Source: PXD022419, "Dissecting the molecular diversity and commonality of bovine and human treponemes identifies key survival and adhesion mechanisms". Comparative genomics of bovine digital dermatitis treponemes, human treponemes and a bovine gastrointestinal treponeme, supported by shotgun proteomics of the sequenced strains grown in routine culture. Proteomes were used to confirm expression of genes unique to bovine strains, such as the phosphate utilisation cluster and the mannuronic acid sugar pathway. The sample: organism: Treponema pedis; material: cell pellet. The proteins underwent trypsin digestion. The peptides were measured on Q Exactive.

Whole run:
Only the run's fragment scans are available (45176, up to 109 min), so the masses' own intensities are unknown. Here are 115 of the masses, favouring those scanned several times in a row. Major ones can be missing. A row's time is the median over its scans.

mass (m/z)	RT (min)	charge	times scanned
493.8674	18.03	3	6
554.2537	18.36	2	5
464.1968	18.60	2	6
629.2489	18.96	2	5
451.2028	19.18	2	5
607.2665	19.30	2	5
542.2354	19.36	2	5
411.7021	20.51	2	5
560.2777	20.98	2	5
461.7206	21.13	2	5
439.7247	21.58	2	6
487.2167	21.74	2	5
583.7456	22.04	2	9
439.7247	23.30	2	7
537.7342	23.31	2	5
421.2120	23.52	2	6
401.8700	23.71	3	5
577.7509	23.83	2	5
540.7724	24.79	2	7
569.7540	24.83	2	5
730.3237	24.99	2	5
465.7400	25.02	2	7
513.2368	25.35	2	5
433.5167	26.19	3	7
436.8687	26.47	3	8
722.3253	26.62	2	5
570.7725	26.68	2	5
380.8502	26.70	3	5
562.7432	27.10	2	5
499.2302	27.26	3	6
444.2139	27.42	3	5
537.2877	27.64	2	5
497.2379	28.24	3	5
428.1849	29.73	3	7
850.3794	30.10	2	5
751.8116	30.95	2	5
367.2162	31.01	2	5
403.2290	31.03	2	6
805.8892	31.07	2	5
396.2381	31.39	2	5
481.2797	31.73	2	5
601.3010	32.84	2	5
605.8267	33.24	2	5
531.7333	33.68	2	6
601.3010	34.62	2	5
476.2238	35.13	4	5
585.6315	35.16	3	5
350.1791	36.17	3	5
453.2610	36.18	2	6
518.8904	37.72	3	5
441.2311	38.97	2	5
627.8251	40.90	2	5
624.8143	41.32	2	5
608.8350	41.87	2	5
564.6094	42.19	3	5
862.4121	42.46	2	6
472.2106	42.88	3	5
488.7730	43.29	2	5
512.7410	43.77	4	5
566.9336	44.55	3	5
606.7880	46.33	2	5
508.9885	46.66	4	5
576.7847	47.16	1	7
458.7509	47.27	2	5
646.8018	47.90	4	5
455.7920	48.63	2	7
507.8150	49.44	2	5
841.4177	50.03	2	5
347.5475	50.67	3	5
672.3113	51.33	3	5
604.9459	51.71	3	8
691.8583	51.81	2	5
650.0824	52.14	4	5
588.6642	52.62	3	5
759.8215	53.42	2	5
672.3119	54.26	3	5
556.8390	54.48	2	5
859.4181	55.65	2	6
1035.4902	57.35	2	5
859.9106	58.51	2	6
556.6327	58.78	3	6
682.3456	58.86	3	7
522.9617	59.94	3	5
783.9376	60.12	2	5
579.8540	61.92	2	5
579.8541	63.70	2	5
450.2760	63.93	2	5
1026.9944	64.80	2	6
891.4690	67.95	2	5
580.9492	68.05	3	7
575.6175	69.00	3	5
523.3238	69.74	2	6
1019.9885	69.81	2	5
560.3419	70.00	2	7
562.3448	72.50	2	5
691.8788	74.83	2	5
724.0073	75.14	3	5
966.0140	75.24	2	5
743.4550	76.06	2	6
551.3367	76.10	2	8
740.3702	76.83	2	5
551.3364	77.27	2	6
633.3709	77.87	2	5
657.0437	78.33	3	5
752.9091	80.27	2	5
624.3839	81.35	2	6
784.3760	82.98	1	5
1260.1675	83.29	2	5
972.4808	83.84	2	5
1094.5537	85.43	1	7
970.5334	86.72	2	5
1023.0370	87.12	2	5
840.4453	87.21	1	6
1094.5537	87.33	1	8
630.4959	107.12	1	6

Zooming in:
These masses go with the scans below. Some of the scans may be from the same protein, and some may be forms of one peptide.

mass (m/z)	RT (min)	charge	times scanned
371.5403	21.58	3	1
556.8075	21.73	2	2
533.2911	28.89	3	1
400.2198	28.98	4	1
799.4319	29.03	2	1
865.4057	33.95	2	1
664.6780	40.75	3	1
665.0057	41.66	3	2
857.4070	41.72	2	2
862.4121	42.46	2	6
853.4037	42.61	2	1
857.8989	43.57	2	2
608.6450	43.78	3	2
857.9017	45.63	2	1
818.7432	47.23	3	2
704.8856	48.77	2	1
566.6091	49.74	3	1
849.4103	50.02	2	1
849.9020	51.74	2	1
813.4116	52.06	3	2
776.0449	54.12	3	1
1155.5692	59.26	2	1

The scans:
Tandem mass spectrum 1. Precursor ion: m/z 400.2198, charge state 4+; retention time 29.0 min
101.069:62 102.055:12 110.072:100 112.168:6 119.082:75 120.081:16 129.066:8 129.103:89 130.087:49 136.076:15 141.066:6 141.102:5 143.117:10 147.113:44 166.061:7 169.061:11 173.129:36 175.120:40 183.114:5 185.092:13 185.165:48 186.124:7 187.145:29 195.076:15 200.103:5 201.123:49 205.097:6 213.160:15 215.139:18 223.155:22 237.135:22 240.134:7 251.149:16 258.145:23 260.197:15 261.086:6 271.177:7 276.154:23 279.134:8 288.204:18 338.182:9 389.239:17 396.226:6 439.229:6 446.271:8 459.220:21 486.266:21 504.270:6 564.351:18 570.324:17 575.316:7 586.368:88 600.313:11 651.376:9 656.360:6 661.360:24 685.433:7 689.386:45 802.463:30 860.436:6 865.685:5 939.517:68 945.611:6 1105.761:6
Assigned peaks:
147.11	y1 +K
276.15	y2 +E
389.24	y3 +I
504.27	y4 +D
689.39	y6 +GK
802.46	y7 +I
939.52	y8 +H
570.32	y10++ +TV
656.36	y12++ +AT
459.22	b5
129.10	y1-H2O
130.09	y1-NH3
258.15	y2-H2O
338.18	internal-TVH
439.23	internal-TTVH
101.07	immonium Q
102.06	immonium E
110.07	immonium H
Plausible peptides:
1. TQGATTVHIGKDIEK (prob. 0.99)

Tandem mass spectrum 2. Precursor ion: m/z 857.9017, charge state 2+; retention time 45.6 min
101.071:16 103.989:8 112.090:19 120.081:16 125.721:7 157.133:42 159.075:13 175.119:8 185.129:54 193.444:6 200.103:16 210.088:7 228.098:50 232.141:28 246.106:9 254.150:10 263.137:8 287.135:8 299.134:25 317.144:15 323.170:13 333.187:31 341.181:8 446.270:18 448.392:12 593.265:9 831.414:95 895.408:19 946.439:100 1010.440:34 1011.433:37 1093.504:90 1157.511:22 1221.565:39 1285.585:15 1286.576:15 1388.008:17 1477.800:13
Assigned peaks:
175.12	y1 +R
232.14	y2 +G
333.19	y3 +T
446.27	y4 +L
895.41	y8
1010.44	y9 +N[+0.9840]
1157.51	y10 +F
1285.59	y11 +Q
185.13	b2 +IA
831.41	y8-CH4SO
946.44	y9-CH4SO
1093.50	y10-CH4SO
1221.57	y11-CH4SO
254.15	b3-H2O
341.18	b4-H2O
157.13	a2
228.10	internal-ASS-H2O
246.11	internal-ASS
287.14	internal-SAQ
317.14	internal-ASSA
101.07	immonium Q
120.08	immonium F
Plausible peptides:
1. IASSAQFN[+0.9840]GM[+15.9949]NMLTGR (prob. 0.65)
2. IASSAQFN[+0.9840]GMNM[+15.9949]LTGR (prob. 0.30)
Positional isomers that this scan does not fully resolve.

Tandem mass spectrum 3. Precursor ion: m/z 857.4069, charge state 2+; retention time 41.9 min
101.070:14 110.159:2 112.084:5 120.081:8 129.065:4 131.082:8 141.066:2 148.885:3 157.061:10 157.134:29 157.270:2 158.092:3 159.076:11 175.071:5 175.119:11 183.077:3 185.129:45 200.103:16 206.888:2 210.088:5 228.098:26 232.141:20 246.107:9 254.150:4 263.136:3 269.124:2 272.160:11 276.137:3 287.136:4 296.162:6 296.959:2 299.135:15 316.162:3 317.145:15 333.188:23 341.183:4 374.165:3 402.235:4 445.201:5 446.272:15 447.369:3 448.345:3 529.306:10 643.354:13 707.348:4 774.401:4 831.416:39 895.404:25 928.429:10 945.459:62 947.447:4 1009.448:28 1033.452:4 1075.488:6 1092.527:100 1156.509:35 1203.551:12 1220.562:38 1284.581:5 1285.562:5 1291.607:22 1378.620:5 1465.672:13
Assigned peaks:
175.12	y1 +R
232.14	y2 +G
333.19	y3 +T
446.27	y4 +L
707.35	y6 +NM[+15.9949]
895.40	y8 +GM
1009.45	y9 +N
1156.51	y10 +F
1284.58	y11 +Q
185.13	b2 +IA
272.16	b3 +S
158.09	y1-NH3
316.16	y3-NH3
529.31	y5-CH4SO
643.35	y6-CH4SO
831.42	y8-CH4SO
945.46	y9-CH4SO
1092.53	y10-CH4SO
254.15	b3-H2O
341.18	b4-H2O
157.13	a2
228.10	internal-ASS-H2O
246.11	internal-ASS
269.12	internal-SAQ-H2O
287.14	internal-SAQ
317.15	internal-ASSA
374.17	internal-SSAQ
101.07	immonium Q
120.08	immonium F
Plausible peptides:
1. IASSAQFNGMNM[+15.9949]LTGR (prob. 0.80)
2. IASSAQFNGM[+15.9949]NMLTGR (prob. 0.20)
Positional isomers that this scan does not fully resolve.

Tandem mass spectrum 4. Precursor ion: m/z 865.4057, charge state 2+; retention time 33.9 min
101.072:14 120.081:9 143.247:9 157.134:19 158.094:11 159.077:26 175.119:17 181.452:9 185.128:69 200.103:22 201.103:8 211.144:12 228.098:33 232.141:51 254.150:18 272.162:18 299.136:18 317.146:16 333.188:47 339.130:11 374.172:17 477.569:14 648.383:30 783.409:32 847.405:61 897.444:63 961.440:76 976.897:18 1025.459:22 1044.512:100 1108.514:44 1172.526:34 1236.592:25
Assigned peaks:
175.12	y1 +R
232.14	y2 +G
333.19	y3 +T
1025.46	y9
1172.53	y10 +F
185.13	b2 +IA
272.16	b3 +S
158.09	y1-NH3
254.15	b3-H2O
157.13	a2
317.15	internal-ASSA
101.07	immonium Q
120.08	immonium F
Plausible peptides:
1. IASSAQFNGM[+15.9949]NM[+15.9949]LTGR (prob. 0.90)

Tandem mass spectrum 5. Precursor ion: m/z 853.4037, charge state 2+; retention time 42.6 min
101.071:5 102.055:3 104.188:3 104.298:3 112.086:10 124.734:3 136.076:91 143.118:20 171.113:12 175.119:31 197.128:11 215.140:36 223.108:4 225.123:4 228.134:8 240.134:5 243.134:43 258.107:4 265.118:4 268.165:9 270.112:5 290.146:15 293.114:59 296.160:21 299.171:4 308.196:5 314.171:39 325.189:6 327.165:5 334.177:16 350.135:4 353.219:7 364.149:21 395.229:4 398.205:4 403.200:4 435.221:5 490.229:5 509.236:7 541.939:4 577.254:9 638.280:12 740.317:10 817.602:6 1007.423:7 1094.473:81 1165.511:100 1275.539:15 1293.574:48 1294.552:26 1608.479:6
Assigned peaks:
175.12	y1 +R
290.15	y2 +D
490.23	y4 +AE
577.25	y5 +S
740.32	y6 +Y
1094.47	y10
1165.51	y11 +A
1293.57	y12 +Q
243.13	b2 +EL
314.17	b3 +A
638.28	y12-H2O++
225.12	b2-H2O
296.16	b3-H2O
395.23	b4-H2O
102.06	a1
215.14	a2
143.12	internal-AV-CO
171.11	internal-AV
228.13	internal-VQ
299.17	internal-AVQ
334.18	internal-GIY
435.22	internal-IYSA
101.07	immonium Q
112.09	immonium R-NH3
136.08	immonium Y
Plausible peptides:
1. ELAVQASN[-17.0265]GIYSAEDR (prob. 0.70)

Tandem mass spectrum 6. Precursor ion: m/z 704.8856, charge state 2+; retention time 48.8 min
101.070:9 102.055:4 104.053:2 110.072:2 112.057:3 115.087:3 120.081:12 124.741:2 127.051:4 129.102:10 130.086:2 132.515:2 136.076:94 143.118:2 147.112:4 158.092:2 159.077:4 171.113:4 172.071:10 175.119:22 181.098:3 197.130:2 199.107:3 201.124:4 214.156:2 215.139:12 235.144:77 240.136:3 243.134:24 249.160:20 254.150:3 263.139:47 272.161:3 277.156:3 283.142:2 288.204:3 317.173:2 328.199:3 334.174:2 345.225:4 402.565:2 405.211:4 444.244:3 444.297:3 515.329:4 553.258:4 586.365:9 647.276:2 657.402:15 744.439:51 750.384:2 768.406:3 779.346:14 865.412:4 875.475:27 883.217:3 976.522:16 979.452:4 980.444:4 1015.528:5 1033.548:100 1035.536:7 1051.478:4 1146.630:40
Assigned peaks:
175.12	y1 +R
288.20	y2 +I
345.23	y3 +G
444.30	y4 +V
515.33	y5 +A
586.37	y6 +A
657.40	y7 +A
744.44	y8 +S
875.48	y9 +M
976.52	y10 +T
1033.55	y11 +G
1146.63	y12 +I
263.14	b2 +VY
158.09	y1-NH3
328.20	y3-NH3
1015.53	y11-H2O
235.14	a2
143.12	internal-IG-CO
159.08	internal-GT
171.11	internal-IG
249.16	internal-YI-CO
254.15	internal-IGT-H2O
272.16	internal-IGT
277.16	internal-YI
334.17	internal-YIG
104.05	immonium M
136.08	immonium Y
Plausible peptides:
1. VYIGTMSAAAVGIR (prob. 0.99)

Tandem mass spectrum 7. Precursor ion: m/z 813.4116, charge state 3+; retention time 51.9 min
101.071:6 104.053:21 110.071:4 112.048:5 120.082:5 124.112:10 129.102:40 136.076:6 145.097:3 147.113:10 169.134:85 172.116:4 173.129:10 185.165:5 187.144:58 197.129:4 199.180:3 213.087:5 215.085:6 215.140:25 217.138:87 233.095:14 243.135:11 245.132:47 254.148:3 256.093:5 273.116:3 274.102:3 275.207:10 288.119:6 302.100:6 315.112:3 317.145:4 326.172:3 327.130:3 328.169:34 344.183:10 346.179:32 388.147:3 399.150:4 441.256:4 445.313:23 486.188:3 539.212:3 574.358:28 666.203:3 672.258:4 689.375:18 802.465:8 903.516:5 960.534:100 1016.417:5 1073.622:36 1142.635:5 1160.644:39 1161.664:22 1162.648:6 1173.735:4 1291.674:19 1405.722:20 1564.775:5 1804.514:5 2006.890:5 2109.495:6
Assigned peaks:
147.11	y1 +K
275.21	y2 +K
445.31	y4 +GL
574.36	y5 +E
689.38	y6 +D
802.47	y7 +I
903.52	y8 +T
960.53	y9 +G
1073.62	y10 +I
1160.64	y11 +S
1291.67	y12 +M
1405.72	y13 +N
245.13	b2 +IM
346.18	b3 +T
129.10	y1-H2O
1142.64	y11-H2O
328.17	b3-H2O
441.26	b4-H2O
217.14	a2
187.14	internal-TI-CO
197.13	internal-TI-H2O
215.09	internal-MT-H2O
215.14	internal-TI
233.10	internal-MT
243.14	internal-IE
256.09	internal-ADS-H2O
274.10	internal-ADS
288.12	internal-TAD
302.10	internal-DEG
326.17	internal-TIE-H2O
344.18	internal-TIE
388.15	internal-DSAN
104.05	immonium M
Plausible peptides:
1. IMTIETADSANMSIGTIDEGLKK (prob. 0.99)

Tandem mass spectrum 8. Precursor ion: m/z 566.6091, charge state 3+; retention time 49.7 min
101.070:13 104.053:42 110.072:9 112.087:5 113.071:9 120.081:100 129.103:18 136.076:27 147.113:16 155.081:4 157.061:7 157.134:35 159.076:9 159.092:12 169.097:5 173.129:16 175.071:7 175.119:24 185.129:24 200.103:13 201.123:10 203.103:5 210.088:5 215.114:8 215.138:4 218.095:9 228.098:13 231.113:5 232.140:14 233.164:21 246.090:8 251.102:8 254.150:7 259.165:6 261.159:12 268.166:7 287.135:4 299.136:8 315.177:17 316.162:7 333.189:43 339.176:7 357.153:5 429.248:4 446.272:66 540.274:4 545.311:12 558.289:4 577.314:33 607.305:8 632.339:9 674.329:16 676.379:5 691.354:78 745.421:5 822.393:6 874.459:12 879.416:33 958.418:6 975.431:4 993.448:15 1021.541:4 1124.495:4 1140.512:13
Relative to scan 4, the neutral mass is about 31.99 Da lighter. The peaks in common include scan 4's b2, y1, y2 and y3. Shifted by that mass: scan 4's y9 to 993.45.
Assigned peaks:
175.12	y1 +R
232.14	y2 +G
333.19	y3 +T
446.27	y4 +L
577.31	y5 +M
691.35	y6 +N
822.39	y7 +M
879.42	y8 +G
993.45	y9 +N
185.13	b2 +IA
558.29	b6
215.11	y2-NH3
315.18	y3-H2O
316.16	y3-NH3
429.25	y4-NH3
674.33	y6-NH3
254.15	b3-H2O
540.27	b6-H2O
157.13	a2
157.06	internal-SS-H2O
159.08	internal-AS
175.07	internal-SS
200.10	internal-AQ
215.14	internal-LT
218.10	internal-MN-CO
246.09	internal-MN
287.14	internal-SAQ
101.07	immonium Q
104.05	immonium M
112.09	immonium R-NH3
120.08	immonium F
Plausible peptides:
1. IASSAQFNGMNMLTGR (prob. 0.99)

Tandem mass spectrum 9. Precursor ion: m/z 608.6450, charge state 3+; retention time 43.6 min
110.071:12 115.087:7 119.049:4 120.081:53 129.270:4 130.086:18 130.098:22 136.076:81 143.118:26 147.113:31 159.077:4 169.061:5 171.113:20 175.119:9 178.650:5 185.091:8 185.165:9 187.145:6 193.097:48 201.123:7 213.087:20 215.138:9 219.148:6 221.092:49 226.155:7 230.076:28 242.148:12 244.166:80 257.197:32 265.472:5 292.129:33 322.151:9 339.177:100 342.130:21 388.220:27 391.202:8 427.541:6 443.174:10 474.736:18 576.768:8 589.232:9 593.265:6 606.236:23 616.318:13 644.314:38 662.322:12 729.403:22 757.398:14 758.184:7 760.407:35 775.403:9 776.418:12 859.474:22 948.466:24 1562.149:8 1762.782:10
Assigned peaks: none
Plausible peptides: no reliable match

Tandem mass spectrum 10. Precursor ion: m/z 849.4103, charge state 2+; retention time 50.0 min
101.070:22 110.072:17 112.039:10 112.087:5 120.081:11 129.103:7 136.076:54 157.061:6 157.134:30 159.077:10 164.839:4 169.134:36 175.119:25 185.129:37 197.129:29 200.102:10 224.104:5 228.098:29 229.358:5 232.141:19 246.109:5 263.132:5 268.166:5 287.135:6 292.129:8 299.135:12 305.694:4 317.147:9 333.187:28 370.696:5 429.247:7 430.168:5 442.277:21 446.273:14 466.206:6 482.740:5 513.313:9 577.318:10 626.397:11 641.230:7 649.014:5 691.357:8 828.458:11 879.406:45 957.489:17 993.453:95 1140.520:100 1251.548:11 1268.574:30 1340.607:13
The same neutral mass as scan 8, in a different charge state and at about the same time. The peaks in common include that scan's y1, y2, y3, y4, y5, y6, y8 and y9.
Assigned peaks:
175.12	y1 +R
232.14	y2 +G
333.19	y3 +T
446.27	y4 +L
577.32	y5 +M
691.36	y6 +N
879.41	y8 +GM
993.45	y9 +N
1140.52	y10 +F
1268.57	y11 +Q
185.13	b2 +IA
429.25	y4-NH3
1251.55	y11-NH3
157.13	a2
159.08	internal-AS
200.10	internal-AQ
228.10	internal-ASS-H2O
246.11	internal-ASS
287.14	internal-SAQ
317.15	internal-ASSA
101.07	immonium Q
112.09	immonium R-NH3
120.08	immonium F
Plausible peptides:
1. IASSAQFNGMNMLTGR (prob. 0.99)

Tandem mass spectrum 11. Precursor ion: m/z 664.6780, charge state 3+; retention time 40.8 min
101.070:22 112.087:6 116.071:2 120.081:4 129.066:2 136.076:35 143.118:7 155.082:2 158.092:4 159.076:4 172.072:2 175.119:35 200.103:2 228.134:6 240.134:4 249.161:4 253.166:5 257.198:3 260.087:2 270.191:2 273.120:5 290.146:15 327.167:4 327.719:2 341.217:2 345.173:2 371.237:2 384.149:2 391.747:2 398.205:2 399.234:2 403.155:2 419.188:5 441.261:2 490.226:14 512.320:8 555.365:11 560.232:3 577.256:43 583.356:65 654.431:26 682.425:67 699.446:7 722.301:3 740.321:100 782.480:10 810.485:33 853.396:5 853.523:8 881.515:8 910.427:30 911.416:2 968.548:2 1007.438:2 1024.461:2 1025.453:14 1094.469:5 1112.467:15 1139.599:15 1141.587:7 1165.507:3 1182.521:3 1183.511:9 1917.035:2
Assigned peaks:
175.12	y1 +R
290.15	y2 +D
419.19	y3 +E
490.23	y4 +A
577.26	y5 +S
740.32	y6 +Y
853.40	y7 +I
910.43	y8 +G
1024.46	y9 +N
1182.52	y11 +AS
270.19	b2 +IR
399.23	b3 +E
512.32	b4 +L
583.36	b5 +A
682.43	b6 +V
810.49	b7 +Q
881.52	b8 +A
441.26	b8++
968.55	b9 +S
1139.60	b11 +NG
158.09	y1-NH3
273.12	y2-NH3
560.23	y5-NH3
722.30	y6-H2O
1007.44	y9-NH3
1094.47	y10-NH3
1165.51	y11-NH3
253.17	b2-NH3
371.24	a3
654.43	a6
853.52	a8
159.08	internal-AS
172.07	internal-NG
200.10	internal-QA
228.13	internal-VQ
101.07	immonium Q
112.09	immonium R-NH3
136.08	immonium Y
Plausible peptides:
1. IRELAVQASNGIYSAEDR (prob. 0.99)

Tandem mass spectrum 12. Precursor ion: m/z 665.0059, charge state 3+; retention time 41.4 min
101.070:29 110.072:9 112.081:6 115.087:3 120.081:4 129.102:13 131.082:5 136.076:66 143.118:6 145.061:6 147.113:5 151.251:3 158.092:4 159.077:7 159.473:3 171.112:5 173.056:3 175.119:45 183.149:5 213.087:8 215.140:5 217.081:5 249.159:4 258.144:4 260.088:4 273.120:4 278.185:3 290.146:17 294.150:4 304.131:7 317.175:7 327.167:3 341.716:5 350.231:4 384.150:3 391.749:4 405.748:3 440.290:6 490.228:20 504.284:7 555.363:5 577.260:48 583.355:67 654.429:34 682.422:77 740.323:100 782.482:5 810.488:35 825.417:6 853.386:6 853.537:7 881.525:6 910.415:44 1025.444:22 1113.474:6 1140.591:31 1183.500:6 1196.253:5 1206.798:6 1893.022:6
Relative to scan 11, the neutral mass is about 0.98 Da heavier. Recurring here: scan 11's b7, b8, y1, y2, y4, y5, y6 and y8. Moved by the same mass: scan 11's b11 to 1140.59, y9 to 1025.44, y11 to 1183.50.
Assigned peaks:
175.12	y1 +R
290.15	y2 +D
490.23	y4 +AE
577.26	y5 +S
740.32	y6 +Y
910.42	y8 +GI
1025.44	y9 +N[+0.9840]
1183.50	y11 +AS
583.36	b5
682.42	b6 +V
341.72	b6++
810.49	b7 +Q
405.75	b7++
881.53	b8 +A
1140.59	b11 +SN[+0.9840]G
158.09	y1-NH3
273.12	y2-NH3
555.36	a5
654.43	a6
131.08	internal-AS-CO
143.12	internal-AV-CO
145.06	internal-N[+0.9840]G-CO
159.08	internal-AS
171.11	internal-AV
173.06	internal-N[+0.9840]G
260.09	internal-SN[+0.9840]G
101.07	immonium Q
136.08	immonium Y
Plausible peptides:
1. IRELAVQASN[+0.9840]GIYSAEDR (prob. 0.99)

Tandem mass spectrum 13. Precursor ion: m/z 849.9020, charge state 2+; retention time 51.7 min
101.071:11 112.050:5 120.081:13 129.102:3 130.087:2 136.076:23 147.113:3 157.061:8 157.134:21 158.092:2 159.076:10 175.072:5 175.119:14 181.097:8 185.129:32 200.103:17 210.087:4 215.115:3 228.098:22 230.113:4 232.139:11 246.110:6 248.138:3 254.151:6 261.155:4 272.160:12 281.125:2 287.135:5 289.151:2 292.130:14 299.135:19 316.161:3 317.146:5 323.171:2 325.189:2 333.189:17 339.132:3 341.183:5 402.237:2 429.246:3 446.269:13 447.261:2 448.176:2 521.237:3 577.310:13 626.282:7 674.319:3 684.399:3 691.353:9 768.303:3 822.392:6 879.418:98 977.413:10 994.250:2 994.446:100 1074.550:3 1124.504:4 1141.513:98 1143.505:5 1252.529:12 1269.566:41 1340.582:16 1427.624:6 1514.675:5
Compared with scan 10, the neutral mass is about 0.98 Da heavier. Recurring here: scan 10's b2, y1, y2, y3, y4, y5, y6 and y8. Shifted by that mass: scan 10's y9 to 994.45, y10 to 1141.51, y11 to 1269.57.
Assigned peaks:
175.12	y1 +R
232.14	y2 +G
333.19	y3 +T
446.27	y4 +L
577.31	y5 +M
691.35	y6 +N
822.39	y7 +M
879.42	y8 +G
994.45	y9 +N[+0.9840]
1141.51	y10 +F
1269.57	y11 +Q
1340.58	y12 +A
1427.62	y13 +S
1514.68	y14 +S
185.13	b2 +IA
272.16	b3 +S
158.09	y1-NH3
215.12	y2-NH3
316.16	y3-NH3
429.25	y4-NH3
674.32	y6-NH3
977.41	y9-NH3
1124.50	y10-NH3
1252.53	y11-NH3
626.28	y11-H2O++
254.15	b3-H2O
341.18	b4-H2O
157.13	a2
157.06	internal-SS-H2O
159.08	internal-AS
175.07	internal-SS
200.10	internal-AQ
228.10	internal-ASS-H2O
246.11	internal-ASS
287.14	internal-SAQ
317.15	internal-ASSA
101.07	immonium Q
120.08	immonium F
Plausible peptides:
1. IASSAQFN[+0.9840]GMNMLTGR (prob. 0.99)

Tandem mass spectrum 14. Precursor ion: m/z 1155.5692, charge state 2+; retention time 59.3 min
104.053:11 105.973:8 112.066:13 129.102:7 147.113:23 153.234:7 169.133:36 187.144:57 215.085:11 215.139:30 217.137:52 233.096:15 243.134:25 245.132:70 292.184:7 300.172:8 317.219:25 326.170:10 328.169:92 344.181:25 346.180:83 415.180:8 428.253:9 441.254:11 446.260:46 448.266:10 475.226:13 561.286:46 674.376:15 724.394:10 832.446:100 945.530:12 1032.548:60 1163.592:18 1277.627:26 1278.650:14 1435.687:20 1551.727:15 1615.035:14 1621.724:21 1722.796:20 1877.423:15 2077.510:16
Compared with scan 7, the neutral mass is about 128.09 Da lighter. The peaks in common include that scan's b2, b3 and y1. Shifted by that mass: scan 7's y4 to 317.22 (y3 here), y5 to 446.26 (y4 here), y6 to 561.29 (y5 here), y7 to 674.38 (y6 here), y9 to 832.45 (y8 here).
Assigned peaks:
147.11	y1 +K
317.22	y3 +GL
446.26	y4 +E
561.29	y5 +D
674.38	y6 +I
832.45	y8 +GT
945.53	y9 +I
1032.55	y10 +S
1163.59	y11 +M
1277.63	y12 +N
1435.69	y14 +SA
1722.80	y17 +TAD
245.13	b2 +IM
346.18	b3 +T
129.10	y1-H2O
428.25	y4-H2O
328.17	b3-H2O
441.25	b4-H2O
217.14	a2
187.14	internal-TI-CO
215.09	internal-MT-H2O
215.14	internal-TI
233.10	internal-MT
243.13	internal-IE
326.17	internal-TIE-H2O
344.18	internal-TIE
415.18	internal-IDEG
104.05	immonium M
Plausible peptides:
1. IMTIETADSANMSIGTIDEGLK (prob. 0.99)

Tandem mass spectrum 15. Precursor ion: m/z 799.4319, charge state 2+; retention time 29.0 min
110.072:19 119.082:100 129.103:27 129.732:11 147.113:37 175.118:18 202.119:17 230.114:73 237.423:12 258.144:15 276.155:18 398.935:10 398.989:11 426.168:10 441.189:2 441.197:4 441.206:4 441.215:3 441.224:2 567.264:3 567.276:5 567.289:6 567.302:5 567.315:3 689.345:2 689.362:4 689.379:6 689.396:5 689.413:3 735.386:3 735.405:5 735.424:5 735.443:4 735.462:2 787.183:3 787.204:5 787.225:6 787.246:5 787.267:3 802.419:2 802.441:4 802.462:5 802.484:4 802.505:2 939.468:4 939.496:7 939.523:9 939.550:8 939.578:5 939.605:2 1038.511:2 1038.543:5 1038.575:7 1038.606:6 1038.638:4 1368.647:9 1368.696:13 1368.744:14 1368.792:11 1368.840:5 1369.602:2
Same neutral mass as scan 1, at another charge and at about the same time. Recurring here: scan 1's y1, y2, y6, y7 and y8.
Assigned peaks:
147.11	y1 +K
276.16	y2 +E
689.38	y6
802.46	y7 +I
939.52	y8 +H
1038.61	y9 +V
1368.74	y13
230.11	b2 +TQ
129.10	y1-H2O
258.14	y2-H2O
441.21	b5-H2O
202.12	a2
110.07	immonium H
Plausible peptides:
1. TQGATTVHIGKDIEK (prob. 0.99)

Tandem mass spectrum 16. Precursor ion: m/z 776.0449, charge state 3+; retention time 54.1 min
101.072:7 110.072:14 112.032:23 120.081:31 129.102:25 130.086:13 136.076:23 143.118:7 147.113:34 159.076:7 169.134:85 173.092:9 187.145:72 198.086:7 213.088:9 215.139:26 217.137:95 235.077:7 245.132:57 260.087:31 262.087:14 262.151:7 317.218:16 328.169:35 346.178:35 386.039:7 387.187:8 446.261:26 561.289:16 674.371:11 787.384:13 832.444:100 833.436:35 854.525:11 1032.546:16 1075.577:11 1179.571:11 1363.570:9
Relative to scan 14, the neutral mass is about 15.99 Da heavier. Recurring here: scan 14's b3, y1, y3, y4, y5, y6, y8 and y10.
Assigned peaks:
147.11	y1 +K
317.22	y3 +GL
446.26	y4 +E
561.29	y5 +D
674.37	y6 +I
832.44	y8 +GT
1032.55	y10 +SI
245.13	b2 +IM
346.18	b3 +T
129.10	y1-H2O
130.09	y1-NH3
328.17	b3-H2O
1363.57	b13-H2O
217.14	a2
159.08	internal-SA
173.09	internal-TA
187.15	internal-TI-CO
215.14	internal-TI
235.08	internal-M[+15.9949]S
262.09	internal-NM[+15.9949]
387.19	internal-GTID
Plausible peptides:
1. IMTIETADSANM[+15.9949]SIGTIDEGLK (prob. 0.90)

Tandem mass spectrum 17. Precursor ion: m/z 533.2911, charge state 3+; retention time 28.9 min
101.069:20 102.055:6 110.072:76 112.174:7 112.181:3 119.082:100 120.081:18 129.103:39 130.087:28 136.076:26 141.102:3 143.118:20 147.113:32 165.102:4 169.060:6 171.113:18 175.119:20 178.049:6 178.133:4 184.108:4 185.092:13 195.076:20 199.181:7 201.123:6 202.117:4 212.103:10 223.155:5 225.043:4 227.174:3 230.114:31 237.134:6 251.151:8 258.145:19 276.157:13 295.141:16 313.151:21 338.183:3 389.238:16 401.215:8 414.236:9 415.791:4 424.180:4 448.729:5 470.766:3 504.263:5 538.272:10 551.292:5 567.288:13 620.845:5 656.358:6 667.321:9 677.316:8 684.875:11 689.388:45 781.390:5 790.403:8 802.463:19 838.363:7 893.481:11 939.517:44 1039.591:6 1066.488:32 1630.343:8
The same neutral mass as scan 1, in a different charge state and at about the same time. Recurring here: scan 1's y1, y2, y3, y4, y6, y7, y8 and y12++.
Assigned peaks:
147.11	y1 +K
276.16	y2 +E
389.24	y3 +I
504.26	y4 +D
689.39	y6 +GK
802.46	y7 +I
939.52	y8 +H
620.85	y11++ +TTV
656.36	y12++ +A
684.88	y13++ +G
230.11	b2 +TQ
129.10	y1-H2O
130.09	y1-NH3
258.15	y2-H2O
212.10	b2-H2O
202.12	a2
338.18	internal-TVH
414.24	internal-IGKD
101.07	immonium Q
102.06	immonium E
110.07	immonium H
Plausible peptides:
1. TQGATTVHIGKDIEK (prob. 0.99)

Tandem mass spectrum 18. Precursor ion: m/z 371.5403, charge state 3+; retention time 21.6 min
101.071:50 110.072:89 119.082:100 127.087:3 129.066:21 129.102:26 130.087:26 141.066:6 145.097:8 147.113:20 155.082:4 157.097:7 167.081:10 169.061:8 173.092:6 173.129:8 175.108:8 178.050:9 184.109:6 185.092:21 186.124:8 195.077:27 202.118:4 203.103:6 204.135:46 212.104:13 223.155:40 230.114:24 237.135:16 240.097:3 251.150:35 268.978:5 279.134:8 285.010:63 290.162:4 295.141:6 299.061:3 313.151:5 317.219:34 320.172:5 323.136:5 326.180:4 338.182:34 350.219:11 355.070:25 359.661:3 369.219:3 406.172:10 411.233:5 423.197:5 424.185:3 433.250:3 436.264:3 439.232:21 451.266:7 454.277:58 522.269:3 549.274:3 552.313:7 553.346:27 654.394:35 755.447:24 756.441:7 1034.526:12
Compared with scan 15, the neutral mass is about 485.25 Da lighter. Recurring here: that scan's b2 and y1. Shifted by that mass: that scan's y6 to 204.14 (y2 here), y7 to 317.22 (y3 here), y8 to 454.28 (y4 here), y9 to 553.35 (y5 here).
Assigned peaks:
147.11	y1 +K
204.14	y2 +G
317.22	y3 +I
454.28	y4 +H
553.35	y5 +V
654.39	y6 +T
755.45	y7 +T
230.11	b2 +TQ
129.10	y1-H2O
130.09	y1-NH3
186.12	y2-H2O
436.26	y4-H2O
369.22	y7-H2O++
433.25	y9-H2O++
212.10	b2-H2O
202.12	a2
320.17	internal-TVH-H2O
338.18	internal-TVH
350.22	internal-VHI
439.23	internal-TTVH
451.27	internal-TVHI
101.07	immonium Q
110.07	immonium H
Plausible peptides:
1. TQGATTVHIGK (prob. 0.99)

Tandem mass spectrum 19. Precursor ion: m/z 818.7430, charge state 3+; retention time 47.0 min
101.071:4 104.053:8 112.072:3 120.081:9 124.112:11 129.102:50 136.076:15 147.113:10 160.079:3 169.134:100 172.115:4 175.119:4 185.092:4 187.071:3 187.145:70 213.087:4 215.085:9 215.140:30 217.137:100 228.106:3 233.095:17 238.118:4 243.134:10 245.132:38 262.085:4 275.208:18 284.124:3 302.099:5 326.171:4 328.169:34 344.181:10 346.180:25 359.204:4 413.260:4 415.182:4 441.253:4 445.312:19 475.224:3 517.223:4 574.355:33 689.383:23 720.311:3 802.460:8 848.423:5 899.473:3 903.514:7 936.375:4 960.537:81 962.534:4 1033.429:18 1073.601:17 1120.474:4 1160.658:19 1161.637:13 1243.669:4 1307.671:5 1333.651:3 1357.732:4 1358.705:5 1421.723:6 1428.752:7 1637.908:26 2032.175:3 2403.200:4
Compared with scan 7, the neutral mass is about 15.99 Da heavier. Shared peaks include scan 7's y2, y4, y5, y6, y7, y8, y9 and y11. Moved by the same mass: that scan's y12 to 1307.67, y13 to 1421.72.
Assigned peaks:
147.11	y1 +K
275.21	y2 +K
445.31	y4 +GL
574.36	y5 +E
689.38	y6 +D
802.46	y7 +I
903.51	y8 +T
960.54	y9 +G
1160.66	y11 +SI
1307.67	y12 +M[+15.9949]
1421.72	y13 +N
245.13	b2 +IM
346.18	b3 +T
129.10	y1-H2O
1357.73	y13-CH4SO
328.17	b3-H2O
441.25	b4-H2O
217.14	a2
187.07	internal-AD
187.15	internal-TI-CO
215.09	internal-MT-H2O
215.14	internal-TI
233.10	internal-MT
243.13	internal-IE
262.09	internal-NM[+15.9949]
302.10	internal-DEG
326.17	internal-TIE-H2O
344.18	internal-TIE
415.18	internal-IDEG
475.22	internal-MTIE
104.05	immonium M
Plausible peptides:
1. IMTIETADSANM[+15.9949]SIGTIDEGLKK (prob. 0.99)

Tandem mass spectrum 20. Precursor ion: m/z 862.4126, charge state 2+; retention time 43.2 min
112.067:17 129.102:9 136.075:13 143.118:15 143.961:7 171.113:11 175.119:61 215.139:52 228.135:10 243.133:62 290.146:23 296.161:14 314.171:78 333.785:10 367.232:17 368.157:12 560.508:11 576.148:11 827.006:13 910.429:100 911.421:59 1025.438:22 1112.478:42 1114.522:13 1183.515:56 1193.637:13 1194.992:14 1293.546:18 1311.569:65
Against scan 12, this peptide measures about 269.19 Da lighter. Shared peaks include that scan's y1, y2, y8, y9 and y11. Moved by the same mass: that scan's b5 to 314.17 (b3 here).
Assigned peaks:
175.12	y1 +R
290.15	y2 +D
910.43	y8
1025.44	y9 +N[+0.9840]
1112.48	y10 +S
1183.52	y11 +A
1311.57	y12 +Q
243.13	b2 +EL
314.17	b3 +A
1293.55	y12-H2O
296.16	b3-H2O
215.14	a2
143.12	internal-AV-CO
171.11	internal-AV
228.14	internal-VQ
136.08	immonium Y
Plausible peptides:
1. ELAVQASN[+0.9840]GIYSAEDR (prob. 0.95)

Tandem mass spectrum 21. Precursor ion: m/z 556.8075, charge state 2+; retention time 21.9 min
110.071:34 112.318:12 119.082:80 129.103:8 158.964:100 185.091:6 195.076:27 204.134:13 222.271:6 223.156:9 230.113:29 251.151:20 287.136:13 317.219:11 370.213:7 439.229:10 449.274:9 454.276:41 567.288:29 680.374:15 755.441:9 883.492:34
The same neutral mass as scan 18, at another charge and at about the same time. Shared peaks include that scan's b2, y2, y3, y4 and y7.
Assigned peaks:
204.13	y2 +GK
317.22	y3 +I
454.28	y4 +H
755.44	y7 +TTV
883.49	y9 +GA
230.11	b2 +TQ
287.14	b3 +G
129.10	y1-H2O
439.23	internal-TTVH
110.07	immonium H
Plausible peptides:
1. TQGATTVHIGK (prob. 0.99)

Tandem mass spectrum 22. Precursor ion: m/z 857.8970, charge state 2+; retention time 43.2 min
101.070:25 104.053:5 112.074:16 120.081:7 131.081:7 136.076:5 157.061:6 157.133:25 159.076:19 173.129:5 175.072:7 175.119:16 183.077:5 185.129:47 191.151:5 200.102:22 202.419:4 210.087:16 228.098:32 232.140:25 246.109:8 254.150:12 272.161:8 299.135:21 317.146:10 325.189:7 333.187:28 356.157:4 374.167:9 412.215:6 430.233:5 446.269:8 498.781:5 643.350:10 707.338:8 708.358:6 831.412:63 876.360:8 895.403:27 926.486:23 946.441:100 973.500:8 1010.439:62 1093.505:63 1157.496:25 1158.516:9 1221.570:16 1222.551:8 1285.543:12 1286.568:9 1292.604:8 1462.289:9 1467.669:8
Relative to scan 4, this peptide measures about 15.02 Da lighter. The peaks in common include scan 4's b2, b3, y1, y2 and y3. Moved by the same mass: that scan's y9 to 1010.44, y10 to 1157.50.
Assigned peaks:
175.12	y1 +R
232.14	y2 +G
333.19	y3 +T
446.27	y4 +L
707.34	y6 +NM[+15.9949]
895.40	y8 +GM
1010.44	y9 +N[+0.9840]
1157.50	y10 +F
1285.54	y11 +Q
185.13	b2 +IA
272.16	b3 +S
430.23	b5 +SA
643.35	y6-CH4SO
831.41	y8-CH4SO
946.44	y9-CH4SO
1093.51	y10-CH4SO
1221.57	y11-CH4SO
1292.60	y12-CH4SO
254.15	b3-H2O
412.22	b5-H2O
157.13	a2
228.10	internal-ASS-H2O
246.11	internal-ASS
317.15	internal-ASSA
374.17	internal-SSAQ
101.07	immonium Q
104.05	immonium M
120.08	immonium F
Plausible peptides:
1. IASSAQFN[+0.9840]GMNM[+15.9949]LTGR (prob. 0.70)
2. IASSAQFN[+0.9840]GM[+15.9949]NMLTGR (prob. 0.25)
Positional isomers that this scan does not fully resolve.

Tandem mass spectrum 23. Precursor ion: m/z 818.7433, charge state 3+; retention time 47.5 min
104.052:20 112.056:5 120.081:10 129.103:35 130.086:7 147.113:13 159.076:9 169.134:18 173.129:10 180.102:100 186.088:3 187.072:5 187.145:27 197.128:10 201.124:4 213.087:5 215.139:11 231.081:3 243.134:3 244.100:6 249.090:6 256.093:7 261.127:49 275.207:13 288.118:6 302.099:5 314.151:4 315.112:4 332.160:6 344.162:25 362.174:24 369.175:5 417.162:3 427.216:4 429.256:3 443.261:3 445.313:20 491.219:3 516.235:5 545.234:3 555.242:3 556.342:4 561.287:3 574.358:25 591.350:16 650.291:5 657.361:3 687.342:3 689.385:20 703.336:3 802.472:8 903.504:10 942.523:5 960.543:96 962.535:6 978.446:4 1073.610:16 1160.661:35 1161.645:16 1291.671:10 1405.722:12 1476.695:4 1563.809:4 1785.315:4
Same precursor as scan 19. A modification may sit on another residue here, which would move the fragments between the two sites. Recurring here: scan 19's y2, y4, y5, y6, y7, y8, y9 and y11.
Assigned peaks:
147.11	y1 +K
275.21	y2 +K
445.31	y4 +GL
574.36	y5 +E
689.39	y6 +D
802.47	y7 +I
903.50	y8 +T
960.54	y9 +G
1073.61	y10 +I
1160.66	y11 +S
1291.67	y12 +M
1405.72	y13 +N
1563.81	y15 +SA
261.13	b2 +IM[+15.9949]
362.17	b3 +T
978.45	b9
129.10	y1-H2O
130.09	y1-NH3
556.34	y5-H2O
443.26	y8-H2O++
942.52	y9-H2O
197.13	b2-CH4SO
344.16	b3-H2O
687.34	b6-H2O
1476.70	b14-H2O
159.08	internal-SA
173.13	internal-SI-CO
186.09	internal-AN
187.07	internal-AD
187.15	internal-TI-CO
201.12	internal-SI
215.14	internal-TI
231.08	internal-M[+15.9949]T-H2O
243.13	internal-IE
249.09	internal-M[+15.9949]T
288.12	internal-TAD
302.10	internal-DEG
417.16	internal-ETAD
491.22	internal-M[+15.9949]TIE
104.05	immonium M
Plausible peptides:
1. IM[+15.9949]TIETADSANMSIGTIDEGLKK (prob. 0.99)

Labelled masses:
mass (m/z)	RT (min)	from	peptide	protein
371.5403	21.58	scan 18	TQGATTVHIGK	Flagellin (S6A8Z3)
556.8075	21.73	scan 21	TQGATTVHIGK	Flagellin (S6A8Z3)
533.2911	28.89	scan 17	TQGATTVHIGKDIEK	Flagellin (S6A8Z3)
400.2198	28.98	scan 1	TQGATTVHIGKDIEK	Flagellin (S6A8Z3)
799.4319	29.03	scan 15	TQGATTVHIGKDIEK	Flagellin (S6A8Z3)
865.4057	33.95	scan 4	IASSAQFNGM[+15.9949]NM[+15.9949]LTGR	Flagellin (S6A8Z3)
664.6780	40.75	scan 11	IRELAVQASNGIYSAEDR	Flagellin (S6A8Z3)
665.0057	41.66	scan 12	IRELAVQASN[+0.9840]GIYSAEDR	Flagellin (S6A8Z3)
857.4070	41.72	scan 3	IASSAQFNGMNM[+15.9949]LTGR (site uncertain)	Flagellin (S6A8Z3)
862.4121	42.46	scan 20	ELAVQASN[+0.9840]GIYSAEDR	Flagellin (S6A8Z3)
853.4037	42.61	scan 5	ELAVQASN[-17.0265]GIYSAEDR (uncertain)	Flagellin (S6A8Z3), if the peptide is right
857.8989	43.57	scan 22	IASSAQFN[+0.9840]GMNM[+15.9949]LTGR (site uncertain)	Flagellin (S6A8Z3)
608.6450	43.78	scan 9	unknown	-
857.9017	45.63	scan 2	IASSAQFN[+0.9840]GM[+15.9949]NMLTGR (site uncertain)	Flagellin (S6A8Z3)
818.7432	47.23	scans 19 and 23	IM[+15.9949]TIETADSANMSIGTIDEGLKK	Flagellin (S6A8Z3)
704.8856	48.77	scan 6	VYIGTMSAAAVGIR	Flagellin (S6A8Z3)
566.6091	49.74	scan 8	IASSAQFNGMNMLTGR	Flagellin (S6A8Z3)
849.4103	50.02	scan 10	IASSAQFNGMNMLTGR	Flagellin (S6A8Z3)
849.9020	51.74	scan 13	IASSAQFN[+0.9840]GMNMLTGR	Flagellin (S6A8Z3)
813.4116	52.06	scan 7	IMTIETADSANMSIGTIDEGLKK	Flagellin (S6A8Z3)
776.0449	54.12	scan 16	IMTIETADSANM[+15.9949]SIGTIDEGLK	Flagellin (S6A8Z3)
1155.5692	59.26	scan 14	IMTIETADSANMSIGTIDEGLK	Flagellin (S6A8Z3)

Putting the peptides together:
- Scans 1, 2, 3, 4, 6, 7, 8, 10, 11, 12, 13, 14, 15, 16, 17, 18, 19, 20, 21, 22 and 23: 8 peptides of Flagellin (TPE_2205, S6A8Z3, Treponema pedis). These scans cover residues 9-23, 84-101, 118-133, 161-174 and 181-203 of its 280 residues. Scan 5 may belong here too.